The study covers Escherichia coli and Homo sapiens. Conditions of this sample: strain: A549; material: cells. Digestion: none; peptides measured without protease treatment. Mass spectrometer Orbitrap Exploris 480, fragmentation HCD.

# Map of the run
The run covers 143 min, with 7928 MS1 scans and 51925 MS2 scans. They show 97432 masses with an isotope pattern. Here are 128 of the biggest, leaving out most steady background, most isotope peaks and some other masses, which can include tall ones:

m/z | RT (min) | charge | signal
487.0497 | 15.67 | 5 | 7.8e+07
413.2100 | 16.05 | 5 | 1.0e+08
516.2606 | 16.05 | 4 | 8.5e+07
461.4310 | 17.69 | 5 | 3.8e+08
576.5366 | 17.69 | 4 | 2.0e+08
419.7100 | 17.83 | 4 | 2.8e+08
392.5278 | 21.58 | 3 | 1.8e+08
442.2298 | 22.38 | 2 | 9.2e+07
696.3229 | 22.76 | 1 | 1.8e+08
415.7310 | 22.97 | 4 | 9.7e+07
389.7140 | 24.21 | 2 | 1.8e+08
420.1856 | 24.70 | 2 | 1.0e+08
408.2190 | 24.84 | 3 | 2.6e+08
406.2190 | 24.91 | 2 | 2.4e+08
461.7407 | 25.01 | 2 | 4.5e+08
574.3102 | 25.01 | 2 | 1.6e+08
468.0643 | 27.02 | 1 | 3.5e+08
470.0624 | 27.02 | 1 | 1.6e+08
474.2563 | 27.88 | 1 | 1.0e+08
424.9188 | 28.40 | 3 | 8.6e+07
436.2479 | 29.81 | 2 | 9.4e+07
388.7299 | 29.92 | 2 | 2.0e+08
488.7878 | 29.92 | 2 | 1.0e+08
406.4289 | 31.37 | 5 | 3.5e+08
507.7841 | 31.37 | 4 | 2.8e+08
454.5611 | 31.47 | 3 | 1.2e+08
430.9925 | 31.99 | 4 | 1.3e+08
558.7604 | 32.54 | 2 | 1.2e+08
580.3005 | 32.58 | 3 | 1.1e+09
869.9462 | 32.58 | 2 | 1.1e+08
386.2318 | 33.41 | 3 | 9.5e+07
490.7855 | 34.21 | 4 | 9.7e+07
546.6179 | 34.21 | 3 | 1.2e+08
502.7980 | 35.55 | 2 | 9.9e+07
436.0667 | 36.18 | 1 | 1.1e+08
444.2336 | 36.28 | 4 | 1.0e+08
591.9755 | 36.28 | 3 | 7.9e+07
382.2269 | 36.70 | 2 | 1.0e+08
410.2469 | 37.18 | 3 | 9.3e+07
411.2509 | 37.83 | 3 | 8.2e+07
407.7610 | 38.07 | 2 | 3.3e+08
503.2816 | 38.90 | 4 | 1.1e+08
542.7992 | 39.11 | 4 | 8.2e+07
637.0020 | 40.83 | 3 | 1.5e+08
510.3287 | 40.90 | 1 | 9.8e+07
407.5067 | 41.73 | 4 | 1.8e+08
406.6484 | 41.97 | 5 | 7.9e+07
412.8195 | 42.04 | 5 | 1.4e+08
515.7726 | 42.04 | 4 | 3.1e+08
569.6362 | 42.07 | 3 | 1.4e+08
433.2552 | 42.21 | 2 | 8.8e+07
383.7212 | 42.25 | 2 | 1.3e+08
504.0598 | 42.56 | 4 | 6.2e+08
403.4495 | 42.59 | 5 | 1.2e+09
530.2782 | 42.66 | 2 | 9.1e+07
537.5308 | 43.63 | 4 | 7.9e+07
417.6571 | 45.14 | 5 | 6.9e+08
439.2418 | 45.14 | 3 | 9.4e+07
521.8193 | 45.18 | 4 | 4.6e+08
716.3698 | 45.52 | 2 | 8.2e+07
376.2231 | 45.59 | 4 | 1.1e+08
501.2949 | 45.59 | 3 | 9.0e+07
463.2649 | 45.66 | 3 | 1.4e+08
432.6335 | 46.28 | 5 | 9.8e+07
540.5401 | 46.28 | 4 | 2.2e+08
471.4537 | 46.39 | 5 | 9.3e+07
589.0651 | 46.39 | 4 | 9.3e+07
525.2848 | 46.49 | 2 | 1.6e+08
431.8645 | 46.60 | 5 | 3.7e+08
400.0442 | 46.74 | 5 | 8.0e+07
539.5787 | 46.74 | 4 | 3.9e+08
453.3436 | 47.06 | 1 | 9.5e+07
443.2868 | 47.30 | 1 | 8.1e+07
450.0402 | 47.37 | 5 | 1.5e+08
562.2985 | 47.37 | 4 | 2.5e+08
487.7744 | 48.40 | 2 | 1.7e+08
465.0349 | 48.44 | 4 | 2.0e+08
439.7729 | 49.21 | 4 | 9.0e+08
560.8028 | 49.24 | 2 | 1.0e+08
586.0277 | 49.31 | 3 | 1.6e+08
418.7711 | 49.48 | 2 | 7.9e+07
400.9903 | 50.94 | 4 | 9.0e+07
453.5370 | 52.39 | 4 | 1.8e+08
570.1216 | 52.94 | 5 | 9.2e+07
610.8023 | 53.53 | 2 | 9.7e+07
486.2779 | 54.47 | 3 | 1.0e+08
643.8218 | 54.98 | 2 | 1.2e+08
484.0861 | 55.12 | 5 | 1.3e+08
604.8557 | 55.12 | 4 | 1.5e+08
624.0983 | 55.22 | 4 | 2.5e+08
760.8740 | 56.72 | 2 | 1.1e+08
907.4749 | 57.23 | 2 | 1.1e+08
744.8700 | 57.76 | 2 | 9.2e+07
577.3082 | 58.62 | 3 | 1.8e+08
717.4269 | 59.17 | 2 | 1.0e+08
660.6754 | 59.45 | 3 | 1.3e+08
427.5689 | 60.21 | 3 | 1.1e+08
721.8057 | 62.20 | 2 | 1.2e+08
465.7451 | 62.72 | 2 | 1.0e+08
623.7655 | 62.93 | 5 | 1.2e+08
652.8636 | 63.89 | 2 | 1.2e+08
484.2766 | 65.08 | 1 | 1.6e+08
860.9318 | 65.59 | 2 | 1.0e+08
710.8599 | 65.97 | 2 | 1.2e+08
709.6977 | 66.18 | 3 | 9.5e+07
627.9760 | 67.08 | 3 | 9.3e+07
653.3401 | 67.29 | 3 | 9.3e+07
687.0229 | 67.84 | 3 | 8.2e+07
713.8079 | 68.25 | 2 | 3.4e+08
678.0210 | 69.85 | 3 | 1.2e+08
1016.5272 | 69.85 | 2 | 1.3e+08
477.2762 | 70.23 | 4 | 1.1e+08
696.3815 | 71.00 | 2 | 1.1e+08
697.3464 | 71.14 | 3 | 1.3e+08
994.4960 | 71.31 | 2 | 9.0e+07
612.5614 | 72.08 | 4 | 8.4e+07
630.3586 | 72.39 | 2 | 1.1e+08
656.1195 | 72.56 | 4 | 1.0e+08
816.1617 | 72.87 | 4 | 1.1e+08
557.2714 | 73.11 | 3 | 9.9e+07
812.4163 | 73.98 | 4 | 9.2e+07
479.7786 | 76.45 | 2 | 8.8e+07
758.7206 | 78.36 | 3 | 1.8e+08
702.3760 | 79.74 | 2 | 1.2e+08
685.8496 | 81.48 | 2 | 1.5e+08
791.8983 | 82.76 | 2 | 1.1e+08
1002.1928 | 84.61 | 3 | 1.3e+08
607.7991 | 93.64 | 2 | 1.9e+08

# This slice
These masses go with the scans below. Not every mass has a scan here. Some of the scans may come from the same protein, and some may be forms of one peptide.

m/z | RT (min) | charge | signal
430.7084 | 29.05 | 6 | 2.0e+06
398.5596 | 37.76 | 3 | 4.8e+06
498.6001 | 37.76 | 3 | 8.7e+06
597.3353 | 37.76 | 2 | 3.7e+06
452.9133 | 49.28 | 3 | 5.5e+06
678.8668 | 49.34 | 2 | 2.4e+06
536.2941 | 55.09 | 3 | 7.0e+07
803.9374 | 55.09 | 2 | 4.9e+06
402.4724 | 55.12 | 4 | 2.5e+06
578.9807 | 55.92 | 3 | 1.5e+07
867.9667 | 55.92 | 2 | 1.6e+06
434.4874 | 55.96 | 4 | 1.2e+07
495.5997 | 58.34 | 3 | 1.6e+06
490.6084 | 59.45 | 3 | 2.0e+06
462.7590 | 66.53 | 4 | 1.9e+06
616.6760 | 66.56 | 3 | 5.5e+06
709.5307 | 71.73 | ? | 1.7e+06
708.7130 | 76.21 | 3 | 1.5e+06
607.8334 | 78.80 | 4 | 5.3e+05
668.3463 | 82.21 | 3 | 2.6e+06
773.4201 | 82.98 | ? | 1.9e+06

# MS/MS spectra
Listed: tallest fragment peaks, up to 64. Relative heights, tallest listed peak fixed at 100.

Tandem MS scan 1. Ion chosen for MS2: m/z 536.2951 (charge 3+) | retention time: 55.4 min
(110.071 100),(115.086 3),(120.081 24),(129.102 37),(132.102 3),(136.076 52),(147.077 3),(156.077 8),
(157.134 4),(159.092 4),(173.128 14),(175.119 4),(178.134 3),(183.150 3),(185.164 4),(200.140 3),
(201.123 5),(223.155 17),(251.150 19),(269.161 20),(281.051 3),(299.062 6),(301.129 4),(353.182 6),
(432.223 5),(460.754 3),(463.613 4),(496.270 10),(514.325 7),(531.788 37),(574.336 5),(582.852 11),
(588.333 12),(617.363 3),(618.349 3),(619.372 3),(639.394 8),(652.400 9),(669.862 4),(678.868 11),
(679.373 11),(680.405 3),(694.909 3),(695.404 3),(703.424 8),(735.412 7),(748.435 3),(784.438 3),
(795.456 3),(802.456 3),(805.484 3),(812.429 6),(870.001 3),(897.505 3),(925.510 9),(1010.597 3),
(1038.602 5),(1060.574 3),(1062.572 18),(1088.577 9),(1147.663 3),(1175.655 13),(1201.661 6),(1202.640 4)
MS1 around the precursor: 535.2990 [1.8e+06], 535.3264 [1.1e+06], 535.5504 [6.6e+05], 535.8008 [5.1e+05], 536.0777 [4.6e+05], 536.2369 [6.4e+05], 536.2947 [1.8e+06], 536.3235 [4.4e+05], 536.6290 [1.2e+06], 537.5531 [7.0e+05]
Best match: HLIAREAEAAIYHL 99%
Ions assigned:
132.102: y1
269.161: y2
432.223: y3
678.868: y12 2+
735.412: y13 2+
251.150: b2
460.754: b8 2+
496.270: b9 2+
1062.572: b10
531.788: b10 2+
1175.655: b11
588.333: b11 2+
669.862: b12 2+
223.155: a2
1147.663: a11
301.129: internal-YH
110.071: Imm-H
136.076: Imm-Y
679.373: y12 2+ iso1

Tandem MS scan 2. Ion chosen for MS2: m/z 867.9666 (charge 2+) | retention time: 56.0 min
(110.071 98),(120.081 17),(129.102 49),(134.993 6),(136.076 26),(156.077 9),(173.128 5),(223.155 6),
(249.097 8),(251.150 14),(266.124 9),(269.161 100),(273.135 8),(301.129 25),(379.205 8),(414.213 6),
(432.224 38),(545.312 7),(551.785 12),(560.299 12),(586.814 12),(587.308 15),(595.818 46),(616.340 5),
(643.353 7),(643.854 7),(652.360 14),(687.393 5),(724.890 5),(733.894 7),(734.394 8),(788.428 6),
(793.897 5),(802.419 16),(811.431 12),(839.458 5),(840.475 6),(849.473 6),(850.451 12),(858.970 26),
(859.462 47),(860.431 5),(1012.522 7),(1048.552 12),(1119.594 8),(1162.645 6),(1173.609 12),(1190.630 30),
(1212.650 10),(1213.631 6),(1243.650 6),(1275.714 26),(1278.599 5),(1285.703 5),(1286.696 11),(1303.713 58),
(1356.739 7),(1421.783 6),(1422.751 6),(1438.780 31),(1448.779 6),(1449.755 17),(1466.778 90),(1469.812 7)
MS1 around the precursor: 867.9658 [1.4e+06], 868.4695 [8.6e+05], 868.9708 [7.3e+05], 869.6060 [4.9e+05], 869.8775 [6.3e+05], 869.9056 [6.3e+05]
Against scan 1, this peptide measures about 128.06 Da heavier. The peaks in common include scan 1's y2 and y3. Shifted by that mass, divided by the ion's charge: scan 1's b2 to 379.205 (b3 here), b9 2+ to 560.299 (b10 2+ here), b10 to 1190.630 (b11 here), b10 2+ to 595.818 (b11 2+ here), b11 to 1303.713 (b12 here).
Best match: QHLIAREAEAAIYHL 99%
Ions assigned:
269.161: y2
432.224: y3
545.312: y4
616.340: y5
687.393: y6
586.814: y10 2+
1243.650: y11
1356.739: y12
1469.812: y13
266.124: b2
379.205: b3
1048.552: b9
1119.594: b10
560.299: b10 2+
1190.630: b11
595.818: b11 2+
1303.713: b12
652.360: b12 2+
1466.778: b13
733.894: b13 2+
802.419: b14 2+
251.150: y2-H2O
414.213: y3-H2O
249.097: b2-NH3
551.785: b10-NH3 2+
1173.609: b11-NH3
587.308: b11-NH3 2+
1285.703: b12-H2O
1286.696: b12-NH3
643.353: b12-H2O 2+
643.854: b12-NH3 2+
1448.779: b13-H2O
1449.755: b13-NH3
724.890: b13-H2O 2+
793.897: b14-NH3 2+
1275.714: a12
1438.780: a13
858.970: precursor-H2O 2+
859.462: precursor-NH3 2+
273.135: internal-YH-CO
301.129: internal-YH
110.071: Imm-H
136.076: Imm-Y
734.394: b13 2+ iso1

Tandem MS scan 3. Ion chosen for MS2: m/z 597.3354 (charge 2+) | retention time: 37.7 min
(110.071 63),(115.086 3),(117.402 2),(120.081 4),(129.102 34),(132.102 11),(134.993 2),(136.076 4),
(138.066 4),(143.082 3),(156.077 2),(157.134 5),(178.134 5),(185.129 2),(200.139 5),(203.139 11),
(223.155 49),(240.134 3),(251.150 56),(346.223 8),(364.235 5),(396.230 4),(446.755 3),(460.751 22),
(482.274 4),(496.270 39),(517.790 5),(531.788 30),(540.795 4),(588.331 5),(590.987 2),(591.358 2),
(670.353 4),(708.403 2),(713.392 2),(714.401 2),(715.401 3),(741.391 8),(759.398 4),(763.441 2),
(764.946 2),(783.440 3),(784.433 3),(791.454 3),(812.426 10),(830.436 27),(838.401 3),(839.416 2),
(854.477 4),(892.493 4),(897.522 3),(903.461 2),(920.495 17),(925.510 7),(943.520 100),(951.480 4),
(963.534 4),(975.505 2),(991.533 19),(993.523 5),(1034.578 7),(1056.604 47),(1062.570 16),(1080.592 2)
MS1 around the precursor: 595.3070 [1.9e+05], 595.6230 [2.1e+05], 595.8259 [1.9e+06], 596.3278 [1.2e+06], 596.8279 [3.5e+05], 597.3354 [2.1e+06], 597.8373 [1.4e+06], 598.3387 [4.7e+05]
Compared with scan 1, the neutral mass is about 413.21 Da lighter. Shared peaks include that scan's b2, b8 2+, b9 2+, b10, b10 2+ and y1.
Best match: HLIAREAEAAI 99%
Ions assigned:
132.102: y1
203.139: y2
759.398: y7
830.436: y8
943.520: y9
1056.604: y10
251.150: b2
364.235: b3
791.454: b7
396.230: b7 2+
920.495: b8
460.751: b8 2+
991.533: b9
496.270: b9 2+
1062.570: b10
531.788: b10 2+
185.129: y2-H2O
741.391: y7-H2O
812.426: y8-H2O
925.510: y9-H2O
346.223: b3-H2O
903.461: b8-NH3
223.155: a2
963.534: a9
1034.578: a10
588.331: precursor-H2O 2+
115.086: internal-AA-CO
143.082: internal-AA
110.071: Imm-H

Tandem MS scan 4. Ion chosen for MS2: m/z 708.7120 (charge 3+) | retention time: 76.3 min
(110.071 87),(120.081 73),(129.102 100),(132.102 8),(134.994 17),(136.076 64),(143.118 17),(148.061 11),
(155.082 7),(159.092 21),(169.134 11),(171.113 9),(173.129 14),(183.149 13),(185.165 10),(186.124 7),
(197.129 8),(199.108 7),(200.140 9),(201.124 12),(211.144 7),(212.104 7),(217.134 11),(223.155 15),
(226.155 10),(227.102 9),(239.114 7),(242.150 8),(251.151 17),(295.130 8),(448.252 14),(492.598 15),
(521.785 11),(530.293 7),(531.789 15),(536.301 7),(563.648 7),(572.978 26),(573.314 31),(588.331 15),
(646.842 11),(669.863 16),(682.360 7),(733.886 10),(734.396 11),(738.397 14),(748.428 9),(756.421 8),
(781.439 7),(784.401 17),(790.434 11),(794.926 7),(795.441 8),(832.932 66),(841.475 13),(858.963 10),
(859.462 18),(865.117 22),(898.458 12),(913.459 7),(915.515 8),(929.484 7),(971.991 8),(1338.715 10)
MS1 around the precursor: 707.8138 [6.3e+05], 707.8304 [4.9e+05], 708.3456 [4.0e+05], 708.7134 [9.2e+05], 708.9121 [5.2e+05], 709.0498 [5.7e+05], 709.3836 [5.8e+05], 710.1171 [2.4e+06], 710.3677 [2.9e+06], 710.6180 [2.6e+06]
Compared with scan 1, this peptide measures about 517.25 Da heavier. Recurring here: scan 1's b2, b10 2+, b11 2+ and b12 2+.
Best match: HLIAREAEAAIYHLQLFE 99%
Ions assigned:
148.061: y1
295.130: y2
251.151: b2
531.789: b10 2+
588.331: b11 2+
1338.715: b12
669.863: b12 2+
738.397: b13 2+
858.963: b15 2+
223.155: a2
110.071: Imm-H
120.081: Imm-F
136.076: Imm-Y
859.462: b15 2+ iso1

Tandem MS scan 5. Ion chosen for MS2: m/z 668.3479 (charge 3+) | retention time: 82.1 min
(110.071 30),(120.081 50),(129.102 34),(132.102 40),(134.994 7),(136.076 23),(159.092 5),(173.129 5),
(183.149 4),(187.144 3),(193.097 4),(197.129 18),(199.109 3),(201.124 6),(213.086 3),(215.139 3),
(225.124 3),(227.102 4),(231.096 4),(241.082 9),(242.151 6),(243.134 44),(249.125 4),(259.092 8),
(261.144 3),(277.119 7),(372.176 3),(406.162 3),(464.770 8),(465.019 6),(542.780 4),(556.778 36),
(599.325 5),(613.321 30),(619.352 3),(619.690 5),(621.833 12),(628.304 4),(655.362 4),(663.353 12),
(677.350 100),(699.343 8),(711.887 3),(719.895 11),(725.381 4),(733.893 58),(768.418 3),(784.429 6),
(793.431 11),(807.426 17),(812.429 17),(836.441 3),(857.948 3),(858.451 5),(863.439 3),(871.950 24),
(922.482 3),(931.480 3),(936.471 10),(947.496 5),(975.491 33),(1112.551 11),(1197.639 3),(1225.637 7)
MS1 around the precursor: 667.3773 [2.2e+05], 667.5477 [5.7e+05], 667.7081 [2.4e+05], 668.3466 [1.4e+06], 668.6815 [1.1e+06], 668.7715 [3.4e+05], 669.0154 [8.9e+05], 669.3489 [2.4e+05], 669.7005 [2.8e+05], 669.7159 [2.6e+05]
Best match: AREAEAAIYHLQLFEEL 99%
Ions assigned:
132.102: y1
261.144: y2
628.304: b6
699.343: b7
812.429: b8
975.491: b9
1112.551: b10
556.778: b10 2+
1225.637: b11
613.321: b11 2+
677.350: b12 2+
733.893: b13 2+
807.426: b14 2+
871.950: b15 2+
936.471: b16 2+
243.134: y2-H2O
372.176: y3-H2O
725.381: b13-NH3 2+
863.439: b15-NH3 2+
784.429: a8
947.496: a9
1197.639: a11
231.096: internal-EE-CO
241.082: internal-EE-H2O
242.151: internal-LQ
249.125: internal-FE-CO
259.092: internal-EE
277.119: internal-FE
406.162: internal-FEE
110.071: Imm-H
120.081: Imm-F
136.076: Imm-Y

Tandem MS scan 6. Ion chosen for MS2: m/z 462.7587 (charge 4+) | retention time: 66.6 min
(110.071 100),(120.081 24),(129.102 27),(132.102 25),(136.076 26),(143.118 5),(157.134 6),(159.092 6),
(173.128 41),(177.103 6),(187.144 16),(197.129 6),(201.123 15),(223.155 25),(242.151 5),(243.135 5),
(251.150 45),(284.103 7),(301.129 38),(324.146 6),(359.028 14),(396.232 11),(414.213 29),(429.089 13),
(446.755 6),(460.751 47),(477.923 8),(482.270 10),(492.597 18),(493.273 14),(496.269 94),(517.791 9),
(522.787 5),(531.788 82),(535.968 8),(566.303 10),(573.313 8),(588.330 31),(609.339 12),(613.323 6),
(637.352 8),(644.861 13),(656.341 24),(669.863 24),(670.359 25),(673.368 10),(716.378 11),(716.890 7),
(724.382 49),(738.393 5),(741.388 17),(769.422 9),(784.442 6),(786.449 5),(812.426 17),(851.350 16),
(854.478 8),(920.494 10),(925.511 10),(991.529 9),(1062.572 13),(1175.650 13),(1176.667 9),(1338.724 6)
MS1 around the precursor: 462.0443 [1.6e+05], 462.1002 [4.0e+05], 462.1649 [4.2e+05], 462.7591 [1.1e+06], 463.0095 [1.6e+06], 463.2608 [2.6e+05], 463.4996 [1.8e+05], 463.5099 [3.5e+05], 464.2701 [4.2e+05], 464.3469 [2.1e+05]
Compared with scan 1, the neutral mass is about 241.14 Da heavier. Recurring here: scan 1's b8 2+, b9 2+, b10, b10 2+, b11, b11 2+, b12 2+ and y1. Shifted by that mass: scan 1's y3 to 673.368 (y5 here).
Best match: HLIAREAEAAIYHLQL 99%
Ions assigned:
132.102: y1
673.368: y5
786.449: y6
251.150: b2
396.232: b7 2+
920.494: b8
460.751: b8 2+
991.529: b9
496.269: b9 2+
1062.572: b10
531.788: b10 2+
1175.650: b11
588.330: b11 2+
1338.724: b12
669.863: b12 2+
738.393: b13 2+
492.597: b13 3+
242.151: y2-H2O
243.135: y2-NH3
493.273: y4-NH3
656.341: y5-NH3
769.422: y6-NH3
522.787: b10-H2O 2+
223.155: a2
301.129: internal-YH
414.213: internal-IYH
110.071: Imm-H
136.076: Imm-Y
670.359: b12 2+ iso1

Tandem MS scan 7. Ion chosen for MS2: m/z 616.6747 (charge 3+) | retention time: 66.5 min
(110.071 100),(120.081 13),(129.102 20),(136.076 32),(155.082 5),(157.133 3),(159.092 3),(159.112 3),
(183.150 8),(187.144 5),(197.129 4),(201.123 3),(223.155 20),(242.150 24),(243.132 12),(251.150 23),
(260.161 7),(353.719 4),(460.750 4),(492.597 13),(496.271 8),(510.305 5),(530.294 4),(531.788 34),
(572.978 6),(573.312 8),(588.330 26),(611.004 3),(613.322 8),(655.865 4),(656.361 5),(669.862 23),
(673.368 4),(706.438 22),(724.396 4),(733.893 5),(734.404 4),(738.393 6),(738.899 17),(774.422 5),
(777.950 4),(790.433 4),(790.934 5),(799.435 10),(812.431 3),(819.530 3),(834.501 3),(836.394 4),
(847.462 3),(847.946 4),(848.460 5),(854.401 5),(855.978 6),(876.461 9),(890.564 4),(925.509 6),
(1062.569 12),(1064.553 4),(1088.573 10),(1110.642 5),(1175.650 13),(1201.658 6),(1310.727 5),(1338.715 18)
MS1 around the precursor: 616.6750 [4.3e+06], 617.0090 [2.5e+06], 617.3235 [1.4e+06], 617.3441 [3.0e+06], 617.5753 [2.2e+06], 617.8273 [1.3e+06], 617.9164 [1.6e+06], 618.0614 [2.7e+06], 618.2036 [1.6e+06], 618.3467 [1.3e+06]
The same neutral mass as scan 6, at another charge and at about the same time. Shared peaks include that scan's b10, b10 2+, b11, b11 2+, b12, b12 2+, b13 2+ and y5.
Best match: HLIAREAEAAIYHLQL 99%
Ions assigned:
260.161: y2
510.305: y4
673.368: y5
799.435: y14 2+
855.978: y15 2+
251.150: b2
460.750: b8 2+
496.271: b9 2+
1062.569: b10
531.788: b10 2+
1175.650: b11
588.330: b11 2+
1338.715: b12
669.862: b12 2+
738.393: b13 2+
242.150: y2-H2O
243.132: y2-NH3
733.893: y13-H2O 2+
790.433: y14-H2O 2+
790.934: y14-NH3 2+
847.462: y15-NH3 2+
774.422: b7-NH3
223.155: a2
1310.727: a12
611.004: precursor-NH3 3+
110.071: Imm-H
136.076: Imm-Y

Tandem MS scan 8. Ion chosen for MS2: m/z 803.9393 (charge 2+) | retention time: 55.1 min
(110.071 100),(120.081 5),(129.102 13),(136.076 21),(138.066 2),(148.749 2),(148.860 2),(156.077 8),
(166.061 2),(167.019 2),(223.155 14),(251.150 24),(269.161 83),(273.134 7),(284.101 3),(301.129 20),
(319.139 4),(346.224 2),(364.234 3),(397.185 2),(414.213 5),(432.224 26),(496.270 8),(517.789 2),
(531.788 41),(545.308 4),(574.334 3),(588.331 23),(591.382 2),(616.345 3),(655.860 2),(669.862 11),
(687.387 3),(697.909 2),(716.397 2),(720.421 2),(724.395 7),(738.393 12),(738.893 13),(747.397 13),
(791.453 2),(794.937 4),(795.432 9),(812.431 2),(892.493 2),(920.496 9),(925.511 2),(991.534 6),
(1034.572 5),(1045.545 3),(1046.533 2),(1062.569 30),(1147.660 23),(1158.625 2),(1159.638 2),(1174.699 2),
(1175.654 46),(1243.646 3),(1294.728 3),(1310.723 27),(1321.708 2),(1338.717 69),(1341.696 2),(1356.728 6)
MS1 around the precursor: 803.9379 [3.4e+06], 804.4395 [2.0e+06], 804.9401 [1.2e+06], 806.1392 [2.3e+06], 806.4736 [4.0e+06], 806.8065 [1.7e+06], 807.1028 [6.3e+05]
The same neutral mass as scan 1, at another charge and at about the same time. Shared peaks include scan 1's b9 2+, b10, b10 2+, b11, b11 2+, b12 2+, y2 and y3.
Best match: HLIAREAEAAIYHL 99%
Ions assigned:
269.161: y2
432.224: y3
545.308: y4
616.345: y5
687.387: y6
1243.646: y11
1356.728: y12
251.150: b2
364.234: b3
720.421: b6
791.453: b7
920.496: b8
991.534: b9
496.270: b9 2+
1062.569: b10
531.788: b10 2+
1175.654: b11
588.331: b11 2+
1338.717: b12
669.862: b12 2+
738.393: b13 2+
414.213: y3-H2O
346.224: b3-H2O
1045.545: b10-NH3
1158.625: b11-NH3
223.155: a2
1034.572: a10
1147.660: a11
1310.723: a12
794.937: precursor-H2O 2+
795.432: precursor-NH3 2+
273.134: internal-YH-CO
301.129: internal-YH
110.071: Imm-H
136.076: Imm-Y
738.893: b13 2+ iso1

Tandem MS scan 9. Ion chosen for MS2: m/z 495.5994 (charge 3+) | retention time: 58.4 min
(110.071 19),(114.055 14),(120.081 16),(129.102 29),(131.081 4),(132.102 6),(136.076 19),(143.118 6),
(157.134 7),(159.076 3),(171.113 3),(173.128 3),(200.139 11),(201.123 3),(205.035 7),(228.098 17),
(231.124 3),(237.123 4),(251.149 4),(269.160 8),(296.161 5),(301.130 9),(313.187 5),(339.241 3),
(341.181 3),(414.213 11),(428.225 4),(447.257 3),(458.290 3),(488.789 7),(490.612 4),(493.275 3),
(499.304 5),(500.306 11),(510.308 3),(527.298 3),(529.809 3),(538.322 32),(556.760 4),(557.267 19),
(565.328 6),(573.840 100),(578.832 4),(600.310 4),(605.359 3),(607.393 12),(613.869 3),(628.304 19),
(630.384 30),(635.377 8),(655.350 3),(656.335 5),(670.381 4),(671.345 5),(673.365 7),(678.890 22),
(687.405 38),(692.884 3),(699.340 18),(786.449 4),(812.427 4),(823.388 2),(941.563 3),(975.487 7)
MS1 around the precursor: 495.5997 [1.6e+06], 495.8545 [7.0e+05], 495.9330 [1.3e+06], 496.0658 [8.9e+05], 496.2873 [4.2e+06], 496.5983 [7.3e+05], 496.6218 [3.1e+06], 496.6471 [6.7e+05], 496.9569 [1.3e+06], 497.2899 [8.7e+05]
Relative to scan 7, the neutral mass is about 363.23 Da lighter. Recurring here: scan 7's y4 and y5. Shifted by that mass: that scan's b10 to 699.340 (b7 here), b11 to 812.427 (b8 here), b12 to 975.487 (b9 here).
Best match: AREAEAAIYHLQL 99%
Ions assigned:
132.102: y1
510.308: y4
673.365: y5
786.449: y6
428.225: b4
557.267: b5
628.304: b6
699.340: b7
812.427: b8
975.487: b9
493.275: y4-NH3
656.335: y5-NH3
600.310: a6
671.345: a7
414.213: internal-IYH
527.298: internal-IYHL
110.071: Imm-H
136.076: Imm-Y

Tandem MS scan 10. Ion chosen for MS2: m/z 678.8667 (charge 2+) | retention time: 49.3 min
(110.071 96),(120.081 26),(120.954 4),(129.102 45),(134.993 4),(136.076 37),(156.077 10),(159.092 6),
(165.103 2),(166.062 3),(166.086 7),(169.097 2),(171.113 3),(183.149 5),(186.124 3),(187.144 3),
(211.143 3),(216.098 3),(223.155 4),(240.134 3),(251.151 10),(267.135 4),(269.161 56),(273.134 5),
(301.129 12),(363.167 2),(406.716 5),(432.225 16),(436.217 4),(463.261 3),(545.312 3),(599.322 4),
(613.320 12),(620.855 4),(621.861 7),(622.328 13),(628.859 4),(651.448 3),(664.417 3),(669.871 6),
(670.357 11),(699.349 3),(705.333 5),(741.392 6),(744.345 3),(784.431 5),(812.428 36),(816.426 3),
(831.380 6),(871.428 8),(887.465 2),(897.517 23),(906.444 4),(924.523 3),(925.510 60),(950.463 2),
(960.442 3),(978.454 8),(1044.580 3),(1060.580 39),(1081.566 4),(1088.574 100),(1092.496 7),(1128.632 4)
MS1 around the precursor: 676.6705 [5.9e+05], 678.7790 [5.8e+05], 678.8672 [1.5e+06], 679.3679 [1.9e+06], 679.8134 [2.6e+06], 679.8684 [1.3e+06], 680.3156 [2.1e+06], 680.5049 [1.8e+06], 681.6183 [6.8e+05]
Compared with scan 1, this peptide measures about 250.14 Da lighter. Recurring here: scan 1's y2 and y3. Shifted by that mass, divided by the ion's charge: scan 1's b10 to 812.428 (b8 here), b10 2+ to 406.716 (b8 2+ here), b11 to 925.510 (b9 here), b11 2+ to 463.261 (b9 2+ here).
Best match: IAREAEAAIYHL 99%
Ions assigned:
269.161: y2
432.225: y3
545.312: y4
816.426: y7
887.465: y8
622.328: y11 2+
670.357: b6
741.392: b7
812.428: b8
406.716: b8 2+
925.510: b9
463.261: b9 2+
1088.574: b10
613.320: b11 2+
251.151: y2-H2O
784.431: a8
897.517: a9
1060.580: a10
669.871: precursor-H2O 2+
273.134: internal-YH-CO
301.129: internal-YH
110.071: Imm-H
136.076: Imm-Y

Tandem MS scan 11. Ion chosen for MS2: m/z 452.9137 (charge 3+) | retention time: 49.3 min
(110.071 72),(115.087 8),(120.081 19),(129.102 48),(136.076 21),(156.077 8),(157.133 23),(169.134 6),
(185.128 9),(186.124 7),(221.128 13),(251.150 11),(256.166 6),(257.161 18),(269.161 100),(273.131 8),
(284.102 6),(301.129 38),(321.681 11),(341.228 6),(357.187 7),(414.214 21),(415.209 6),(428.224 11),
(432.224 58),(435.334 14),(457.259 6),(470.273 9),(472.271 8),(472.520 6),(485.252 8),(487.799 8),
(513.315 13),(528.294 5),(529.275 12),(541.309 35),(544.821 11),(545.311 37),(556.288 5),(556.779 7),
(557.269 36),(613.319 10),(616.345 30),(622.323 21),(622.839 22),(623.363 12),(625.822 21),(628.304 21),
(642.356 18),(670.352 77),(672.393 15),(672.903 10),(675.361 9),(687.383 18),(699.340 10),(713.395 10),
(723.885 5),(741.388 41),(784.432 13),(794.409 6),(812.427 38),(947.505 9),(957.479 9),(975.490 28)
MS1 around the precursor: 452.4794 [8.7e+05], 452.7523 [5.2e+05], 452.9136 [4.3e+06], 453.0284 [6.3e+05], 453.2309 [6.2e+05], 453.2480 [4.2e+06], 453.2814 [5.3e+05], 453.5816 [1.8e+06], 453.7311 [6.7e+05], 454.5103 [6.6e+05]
The same neutral mass as scan 10, at another charge and at about the same time. The peaks in common include scan 10's b6, b7, b8, b11 2+, y2, y3, y4 and y11 2+.
Best match: IAREAEAAIYHL 99%
Ions assigned:
269.161: y2
432.224: y3
545.311: y4
616.345: y5
687.383: y6
622.323: y11 2+
185.128: b2
341.228: b3
470.273: b4
541.309: b5
670.352: b6
741.388: b7
812.427: b8
613.319: b11 2+
251.150: y2-H2O
414.214: y3-H2O
794.409: b8-H2O
157.133: a2
513.315: a5
642.356: a6
713.395: a7
784.432: a8
256.166: internal-AAI
301.129: internal-YH
357.187: internal-ARE
428.224: internal-AREA
485.252: internal-AIYH
110.071: Imm-H
136.076: Imm-Y

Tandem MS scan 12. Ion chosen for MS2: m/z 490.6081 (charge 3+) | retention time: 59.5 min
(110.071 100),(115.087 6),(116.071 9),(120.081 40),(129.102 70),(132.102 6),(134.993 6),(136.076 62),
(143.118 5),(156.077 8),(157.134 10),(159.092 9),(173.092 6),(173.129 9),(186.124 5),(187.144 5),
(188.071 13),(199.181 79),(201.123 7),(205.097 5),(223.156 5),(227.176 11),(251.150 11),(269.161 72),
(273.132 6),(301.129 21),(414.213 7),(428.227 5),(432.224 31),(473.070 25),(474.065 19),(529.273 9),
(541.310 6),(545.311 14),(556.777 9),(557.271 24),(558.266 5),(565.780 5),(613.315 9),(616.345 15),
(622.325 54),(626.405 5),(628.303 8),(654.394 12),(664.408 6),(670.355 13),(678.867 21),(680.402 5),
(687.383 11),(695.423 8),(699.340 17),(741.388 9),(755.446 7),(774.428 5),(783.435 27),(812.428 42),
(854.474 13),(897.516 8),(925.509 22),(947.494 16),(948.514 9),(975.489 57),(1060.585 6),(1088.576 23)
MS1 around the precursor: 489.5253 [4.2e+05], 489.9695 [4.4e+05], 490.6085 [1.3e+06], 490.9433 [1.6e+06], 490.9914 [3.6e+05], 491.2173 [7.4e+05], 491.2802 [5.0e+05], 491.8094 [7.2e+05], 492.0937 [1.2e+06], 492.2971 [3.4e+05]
Compared with scan 11, this peptide measures about 113.08 Da heavier. Shared peaks include that scan's y2, y3, y4, y5, y6 and y11 2+. Shifted by that mass: that scan's b5 to 654.394 (b6 here), b6 to 783.435 (b7 here), b7 to 854.474 (b8 here), b8 to 925.509 (b9 here).
Best match: LIAREAEAAIYHL 99%
Ions assigned:
132.102: y1
269.161: y2
432.224: y3
545.311: y4
616.345: y5
687.383: y6
622.325: y11 2+
678.867: y12 2+
227.176: b2
654.394: b6
783.435: b7
854.474: b8
925.509: b9
251.150: y2-H2O
414.213: y3-H2O
613.315: y11-H2O 2+
670.355: y12-NH3 2+
199.181: a2
755.446: a7
897.516: a9
301.129: internal-YH
428.227: internal-AREA
110.071: Imm-H
136.076: Imm-Y

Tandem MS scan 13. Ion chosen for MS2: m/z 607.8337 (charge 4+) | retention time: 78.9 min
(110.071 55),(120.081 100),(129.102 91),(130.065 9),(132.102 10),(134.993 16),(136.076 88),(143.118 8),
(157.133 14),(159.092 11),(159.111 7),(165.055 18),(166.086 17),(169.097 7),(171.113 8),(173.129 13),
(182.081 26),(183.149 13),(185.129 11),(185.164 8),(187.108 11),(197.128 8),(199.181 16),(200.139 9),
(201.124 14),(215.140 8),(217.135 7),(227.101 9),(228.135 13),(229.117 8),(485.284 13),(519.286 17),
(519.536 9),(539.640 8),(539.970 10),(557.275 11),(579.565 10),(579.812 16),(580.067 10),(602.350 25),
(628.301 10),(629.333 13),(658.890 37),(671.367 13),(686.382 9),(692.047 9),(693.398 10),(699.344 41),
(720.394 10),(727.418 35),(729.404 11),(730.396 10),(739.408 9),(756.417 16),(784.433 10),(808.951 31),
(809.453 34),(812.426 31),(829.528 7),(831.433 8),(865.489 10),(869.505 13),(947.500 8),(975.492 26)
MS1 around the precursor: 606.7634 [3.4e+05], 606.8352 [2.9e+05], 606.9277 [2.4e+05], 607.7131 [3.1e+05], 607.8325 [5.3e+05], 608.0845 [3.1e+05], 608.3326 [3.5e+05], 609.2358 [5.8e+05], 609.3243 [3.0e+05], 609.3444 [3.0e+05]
Relative to scan 5, the neutral mass is about 425.28 Da heavier. Shared peaks include that scan's b6, b7, b8, b9 and y1.
Best match: AREAEAAIYHLQLFEELRRL 90%
Ions assigned:
132.102: y1
602.350: y9 2+
658.890: y10 2+
727.418: y11 2+
485.284: y11 3+
808.951: y12 2+
539.640: y12 3+
865.489: y13 2+
557.275: b5
628.301: b6
699.344: b7
812.426: b8
975.492: b9
784.433: a8
947.500: a9
157.133: internal-AI-CO
185.129: internal-AI
110.071: Imm-H
120.081: Imm-F
136.076: Imm-Y
539.970: y12 3+ iso1
809.453: y12 2+ iso1

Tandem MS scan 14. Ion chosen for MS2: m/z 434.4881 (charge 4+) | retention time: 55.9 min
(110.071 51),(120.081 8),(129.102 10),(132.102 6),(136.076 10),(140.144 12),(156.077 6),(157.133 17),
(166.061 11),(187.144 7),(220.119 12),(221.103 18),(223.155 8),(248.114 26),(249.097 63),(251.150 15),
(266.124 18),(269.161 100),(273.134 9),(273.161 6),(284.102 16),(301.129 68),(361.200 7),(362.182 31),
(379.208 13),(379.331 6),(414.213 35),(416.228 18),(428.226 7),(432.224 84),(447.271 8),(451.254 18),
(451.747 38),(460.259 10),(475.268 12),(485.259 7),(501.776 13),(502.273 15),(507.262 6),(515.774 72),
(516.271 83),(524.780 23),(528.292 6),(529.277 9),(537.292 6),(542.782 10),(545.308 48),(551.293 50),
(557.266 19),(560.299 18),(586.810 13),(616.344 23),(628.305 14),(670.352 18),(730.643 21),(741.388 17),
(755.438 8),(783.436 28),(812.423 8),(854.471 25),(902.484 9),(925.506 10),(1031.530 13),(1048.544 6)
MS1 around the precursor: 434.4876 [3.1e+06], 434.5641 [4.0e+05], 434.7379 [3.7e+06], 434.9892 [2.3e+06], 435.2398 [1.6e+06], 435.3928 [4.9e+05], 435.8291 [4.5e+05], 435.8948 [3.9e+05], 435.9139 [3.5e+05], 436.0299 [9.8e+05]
The same neutral mass as scan 2, in a different charge state and at about the same time. Shared peaks include scan 2's b3, b9, b10 2+, y2, y3, y4, y5 and y10 2+.
Best match: QHLIAREAEAAIYHL 99%
Ions assigned:
132.102: y1
269.161: y2
432.224: y3
545.308: y4
616.344: y5
586.810: y10 2+
266.124: b2
379.208: b3
460.259: b8 2+
1048.544: b9
524.780: b9 2+
560.299: b10 2+
251.150: y2-H2O
414.213: y3-H2O
670.352: y12-NH3 2+
248.114: b2-H2O
249.097: b2-NH3
361.200: b3-H2O
362.182: b3-NH3
475.268: b4-NH3
416.228: b7-NH3 2+
902.484: b8-NH3
451.254: b8-H2O 2+
451.747: b8-NH3 2+
1031.530: b9-NH3
515.774: b9-H2O 2+
516.271: b9-NH3 2+
551.293: b10-H2O 2+
273.134: internal-YH-CO
301.129: internal-YH
428.226: internal-AREA
110.071: Imm-H
136.076: Imm-Y

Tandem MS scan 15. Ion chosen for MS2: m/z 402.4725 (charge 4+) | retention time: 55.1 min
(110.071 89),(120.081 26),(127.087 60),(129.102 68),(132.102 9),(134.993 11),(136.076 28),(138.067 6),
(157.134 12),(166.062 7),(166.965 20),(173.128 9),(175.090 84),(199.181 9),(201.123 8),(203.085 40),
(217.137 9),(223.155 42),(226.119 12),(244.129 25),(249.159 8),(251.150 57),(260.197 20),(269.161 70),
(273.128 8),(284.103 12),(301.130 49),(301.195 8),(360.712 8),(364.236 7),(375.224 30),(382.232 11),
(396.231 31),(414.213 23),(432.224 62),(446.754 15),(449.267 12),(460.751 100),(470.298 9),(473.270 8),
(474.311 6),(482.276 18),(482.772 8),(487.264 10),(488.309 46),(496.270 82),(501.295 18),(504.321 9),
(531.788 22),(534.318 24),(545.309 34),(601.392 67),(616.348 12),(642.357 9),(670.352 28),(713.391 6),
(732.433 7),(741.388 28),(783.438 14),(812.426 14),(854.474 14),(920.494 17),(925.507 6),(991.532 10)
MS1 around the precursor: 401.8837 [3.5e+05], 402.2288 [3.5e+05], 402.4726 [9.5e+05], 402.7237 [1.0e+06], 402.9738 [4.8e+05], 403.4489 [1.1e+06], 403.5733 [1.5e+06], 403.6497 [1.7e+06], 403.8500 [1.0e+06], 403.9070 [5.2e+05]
The same neutral mass as scan 1, in a different charge state and at about the same time. The peaks in common include that scan's b2, b8 2+, b9 2+, b10 2+, y1, y2 and y3.
Best match: HLIAREAEAAIYHL 99%
Ions assigned:
132.102: y1
269.161: y2
432.224: y3
545.309: y4
616.348: y5
251.150: b2
364.236: b3
360.712: b6 2+
396.231: b7 2+
920.494: b8
460.751: b8 2+
991.532: b9
496.270: b9 2+
531.788: b10 2+
414.213: y3-H2O
670.352: y12-NH3 2+
487.264: b9-H2O 2+
223.155: a2
301.130: internal-YH
110.071: Imm-H
136.076: Imm-Y

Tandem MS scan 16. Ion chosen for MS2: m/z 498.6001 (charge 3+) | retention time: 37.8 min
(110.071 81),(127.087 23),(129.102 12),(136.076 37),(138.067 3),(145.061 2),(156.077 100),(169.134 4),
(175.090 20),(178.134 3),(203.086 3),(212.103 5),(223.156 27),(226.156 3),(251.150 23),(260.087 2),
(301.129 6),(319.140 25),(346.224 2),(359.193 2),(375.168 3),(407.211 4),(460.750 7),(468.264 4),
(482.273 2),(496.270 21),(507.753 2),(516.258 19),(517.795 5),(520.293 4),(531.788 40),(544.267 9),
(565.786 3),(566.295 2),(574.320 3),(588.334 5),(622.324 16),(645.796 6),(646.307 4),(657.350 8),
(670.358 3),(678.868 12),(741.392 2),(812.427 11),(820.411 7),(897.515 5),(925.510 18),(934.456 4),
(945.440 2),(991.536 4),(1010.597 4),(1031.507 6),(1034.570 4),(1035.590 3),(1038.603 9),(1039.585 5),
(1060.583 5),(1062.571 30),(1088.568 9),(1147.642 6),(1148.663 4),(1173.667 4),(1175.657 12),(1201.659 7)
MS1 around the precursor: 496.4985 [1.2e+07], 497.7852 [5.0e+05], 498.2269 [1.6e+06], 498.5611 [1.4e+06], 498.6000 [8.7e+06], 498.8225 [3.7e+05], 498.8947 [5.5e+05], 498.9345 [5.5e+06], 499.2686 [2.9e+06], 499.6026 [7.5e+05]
Compared with scan 15, this peptide measures about 113.08 Da lighter. The peaks in common include that scan's b2, b8 2+, b9, b9 2+ and b10 2+. Moved by the same mass: that scan's y2 to 156.077 (y1 here), y3 to 319.140 (y2 here).
Best match: HLIAREAEAAIYH 99%
Ions assigned:
156.077: y1
319.140: y2
565.786: y10 2+
622.324: y11 2+
678.868: y12 2+
251.150: b2
460.750: b8 2+
991.536: b9
496.270: b9 2+
1062.571: b10
531.788: b10 2+
1175.657: b11
588.334: b11 2+
138.067: y1-H2O
301.129: y2-H2O
670.358: y12-NH3 2+
346.224: b3-H2O
223.156: a2
1034.570: a10
110.071: Imm-H
136.076: Imm-Y
Apparently also in the isolation window: AMSGDPNYLHRMT [z=3] - b2 203.086, y3 407.211, y4 544.267, y5 657.350, y6 820.411, y7 934.456, y8 1031.507

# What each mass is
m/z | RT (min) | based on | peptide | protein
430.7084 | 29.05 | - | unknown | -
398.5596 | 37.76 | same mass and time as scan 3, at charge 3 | HLIAREAEAAI | PKM
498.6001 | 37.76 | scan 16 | HLIAREAEAAIYH | PKM
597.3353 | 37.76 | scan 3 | HLIAREAEAAI | PKM
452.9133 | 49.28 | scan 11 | IAREAEAAIYHL | PKM
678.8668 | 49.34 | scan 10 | IAREAEAAIYHL | PKM
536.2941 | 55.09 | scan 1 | HLIAREAEAAIYHL | PKM
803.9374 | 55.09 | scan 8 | HLIAREAEAAIYHL | PKM
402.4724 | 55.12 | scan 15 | HLIAREAEAAIYHL | PKM
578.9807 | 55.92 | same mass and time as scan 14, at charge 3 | QHLIAREAEAAIYHL | PKM
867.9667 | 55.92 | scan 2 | QHLIAREAEAAIYHL | PKM
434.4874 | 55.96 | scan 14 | QHLIAREAEAAIYHL | PKM
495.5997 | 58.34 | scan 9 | AREAEAAIYHLQL | PKM
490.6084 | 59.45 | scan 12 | LIAREAEAAIYHL | PKM
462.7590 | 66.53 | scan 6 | HLIAREAEAAIYHLQL | PKM
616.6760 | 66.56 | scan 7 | HLIAREAEAAIYHLQL | PKM
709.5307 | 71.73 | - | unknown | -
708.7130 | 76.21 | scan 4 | HLIAREAEAAIYHLQLFE | PKM
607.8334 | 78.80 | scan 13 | AREAEAAIYHLQLFEELRRL | PKM
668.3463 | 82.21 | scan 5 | AREAEAAIYHLQLFEEL | PKM
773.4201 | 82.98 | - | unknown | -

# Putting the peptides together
- Scans 1, 2, 3, 4, 5, 6, 7, 8, 9, 10, 11, 12, 13, 14, 15 and 16: 11 peptides of Pyruvate kinase PKM (PKM, P14618). These scans cover residues 378-401 of its 531 residues.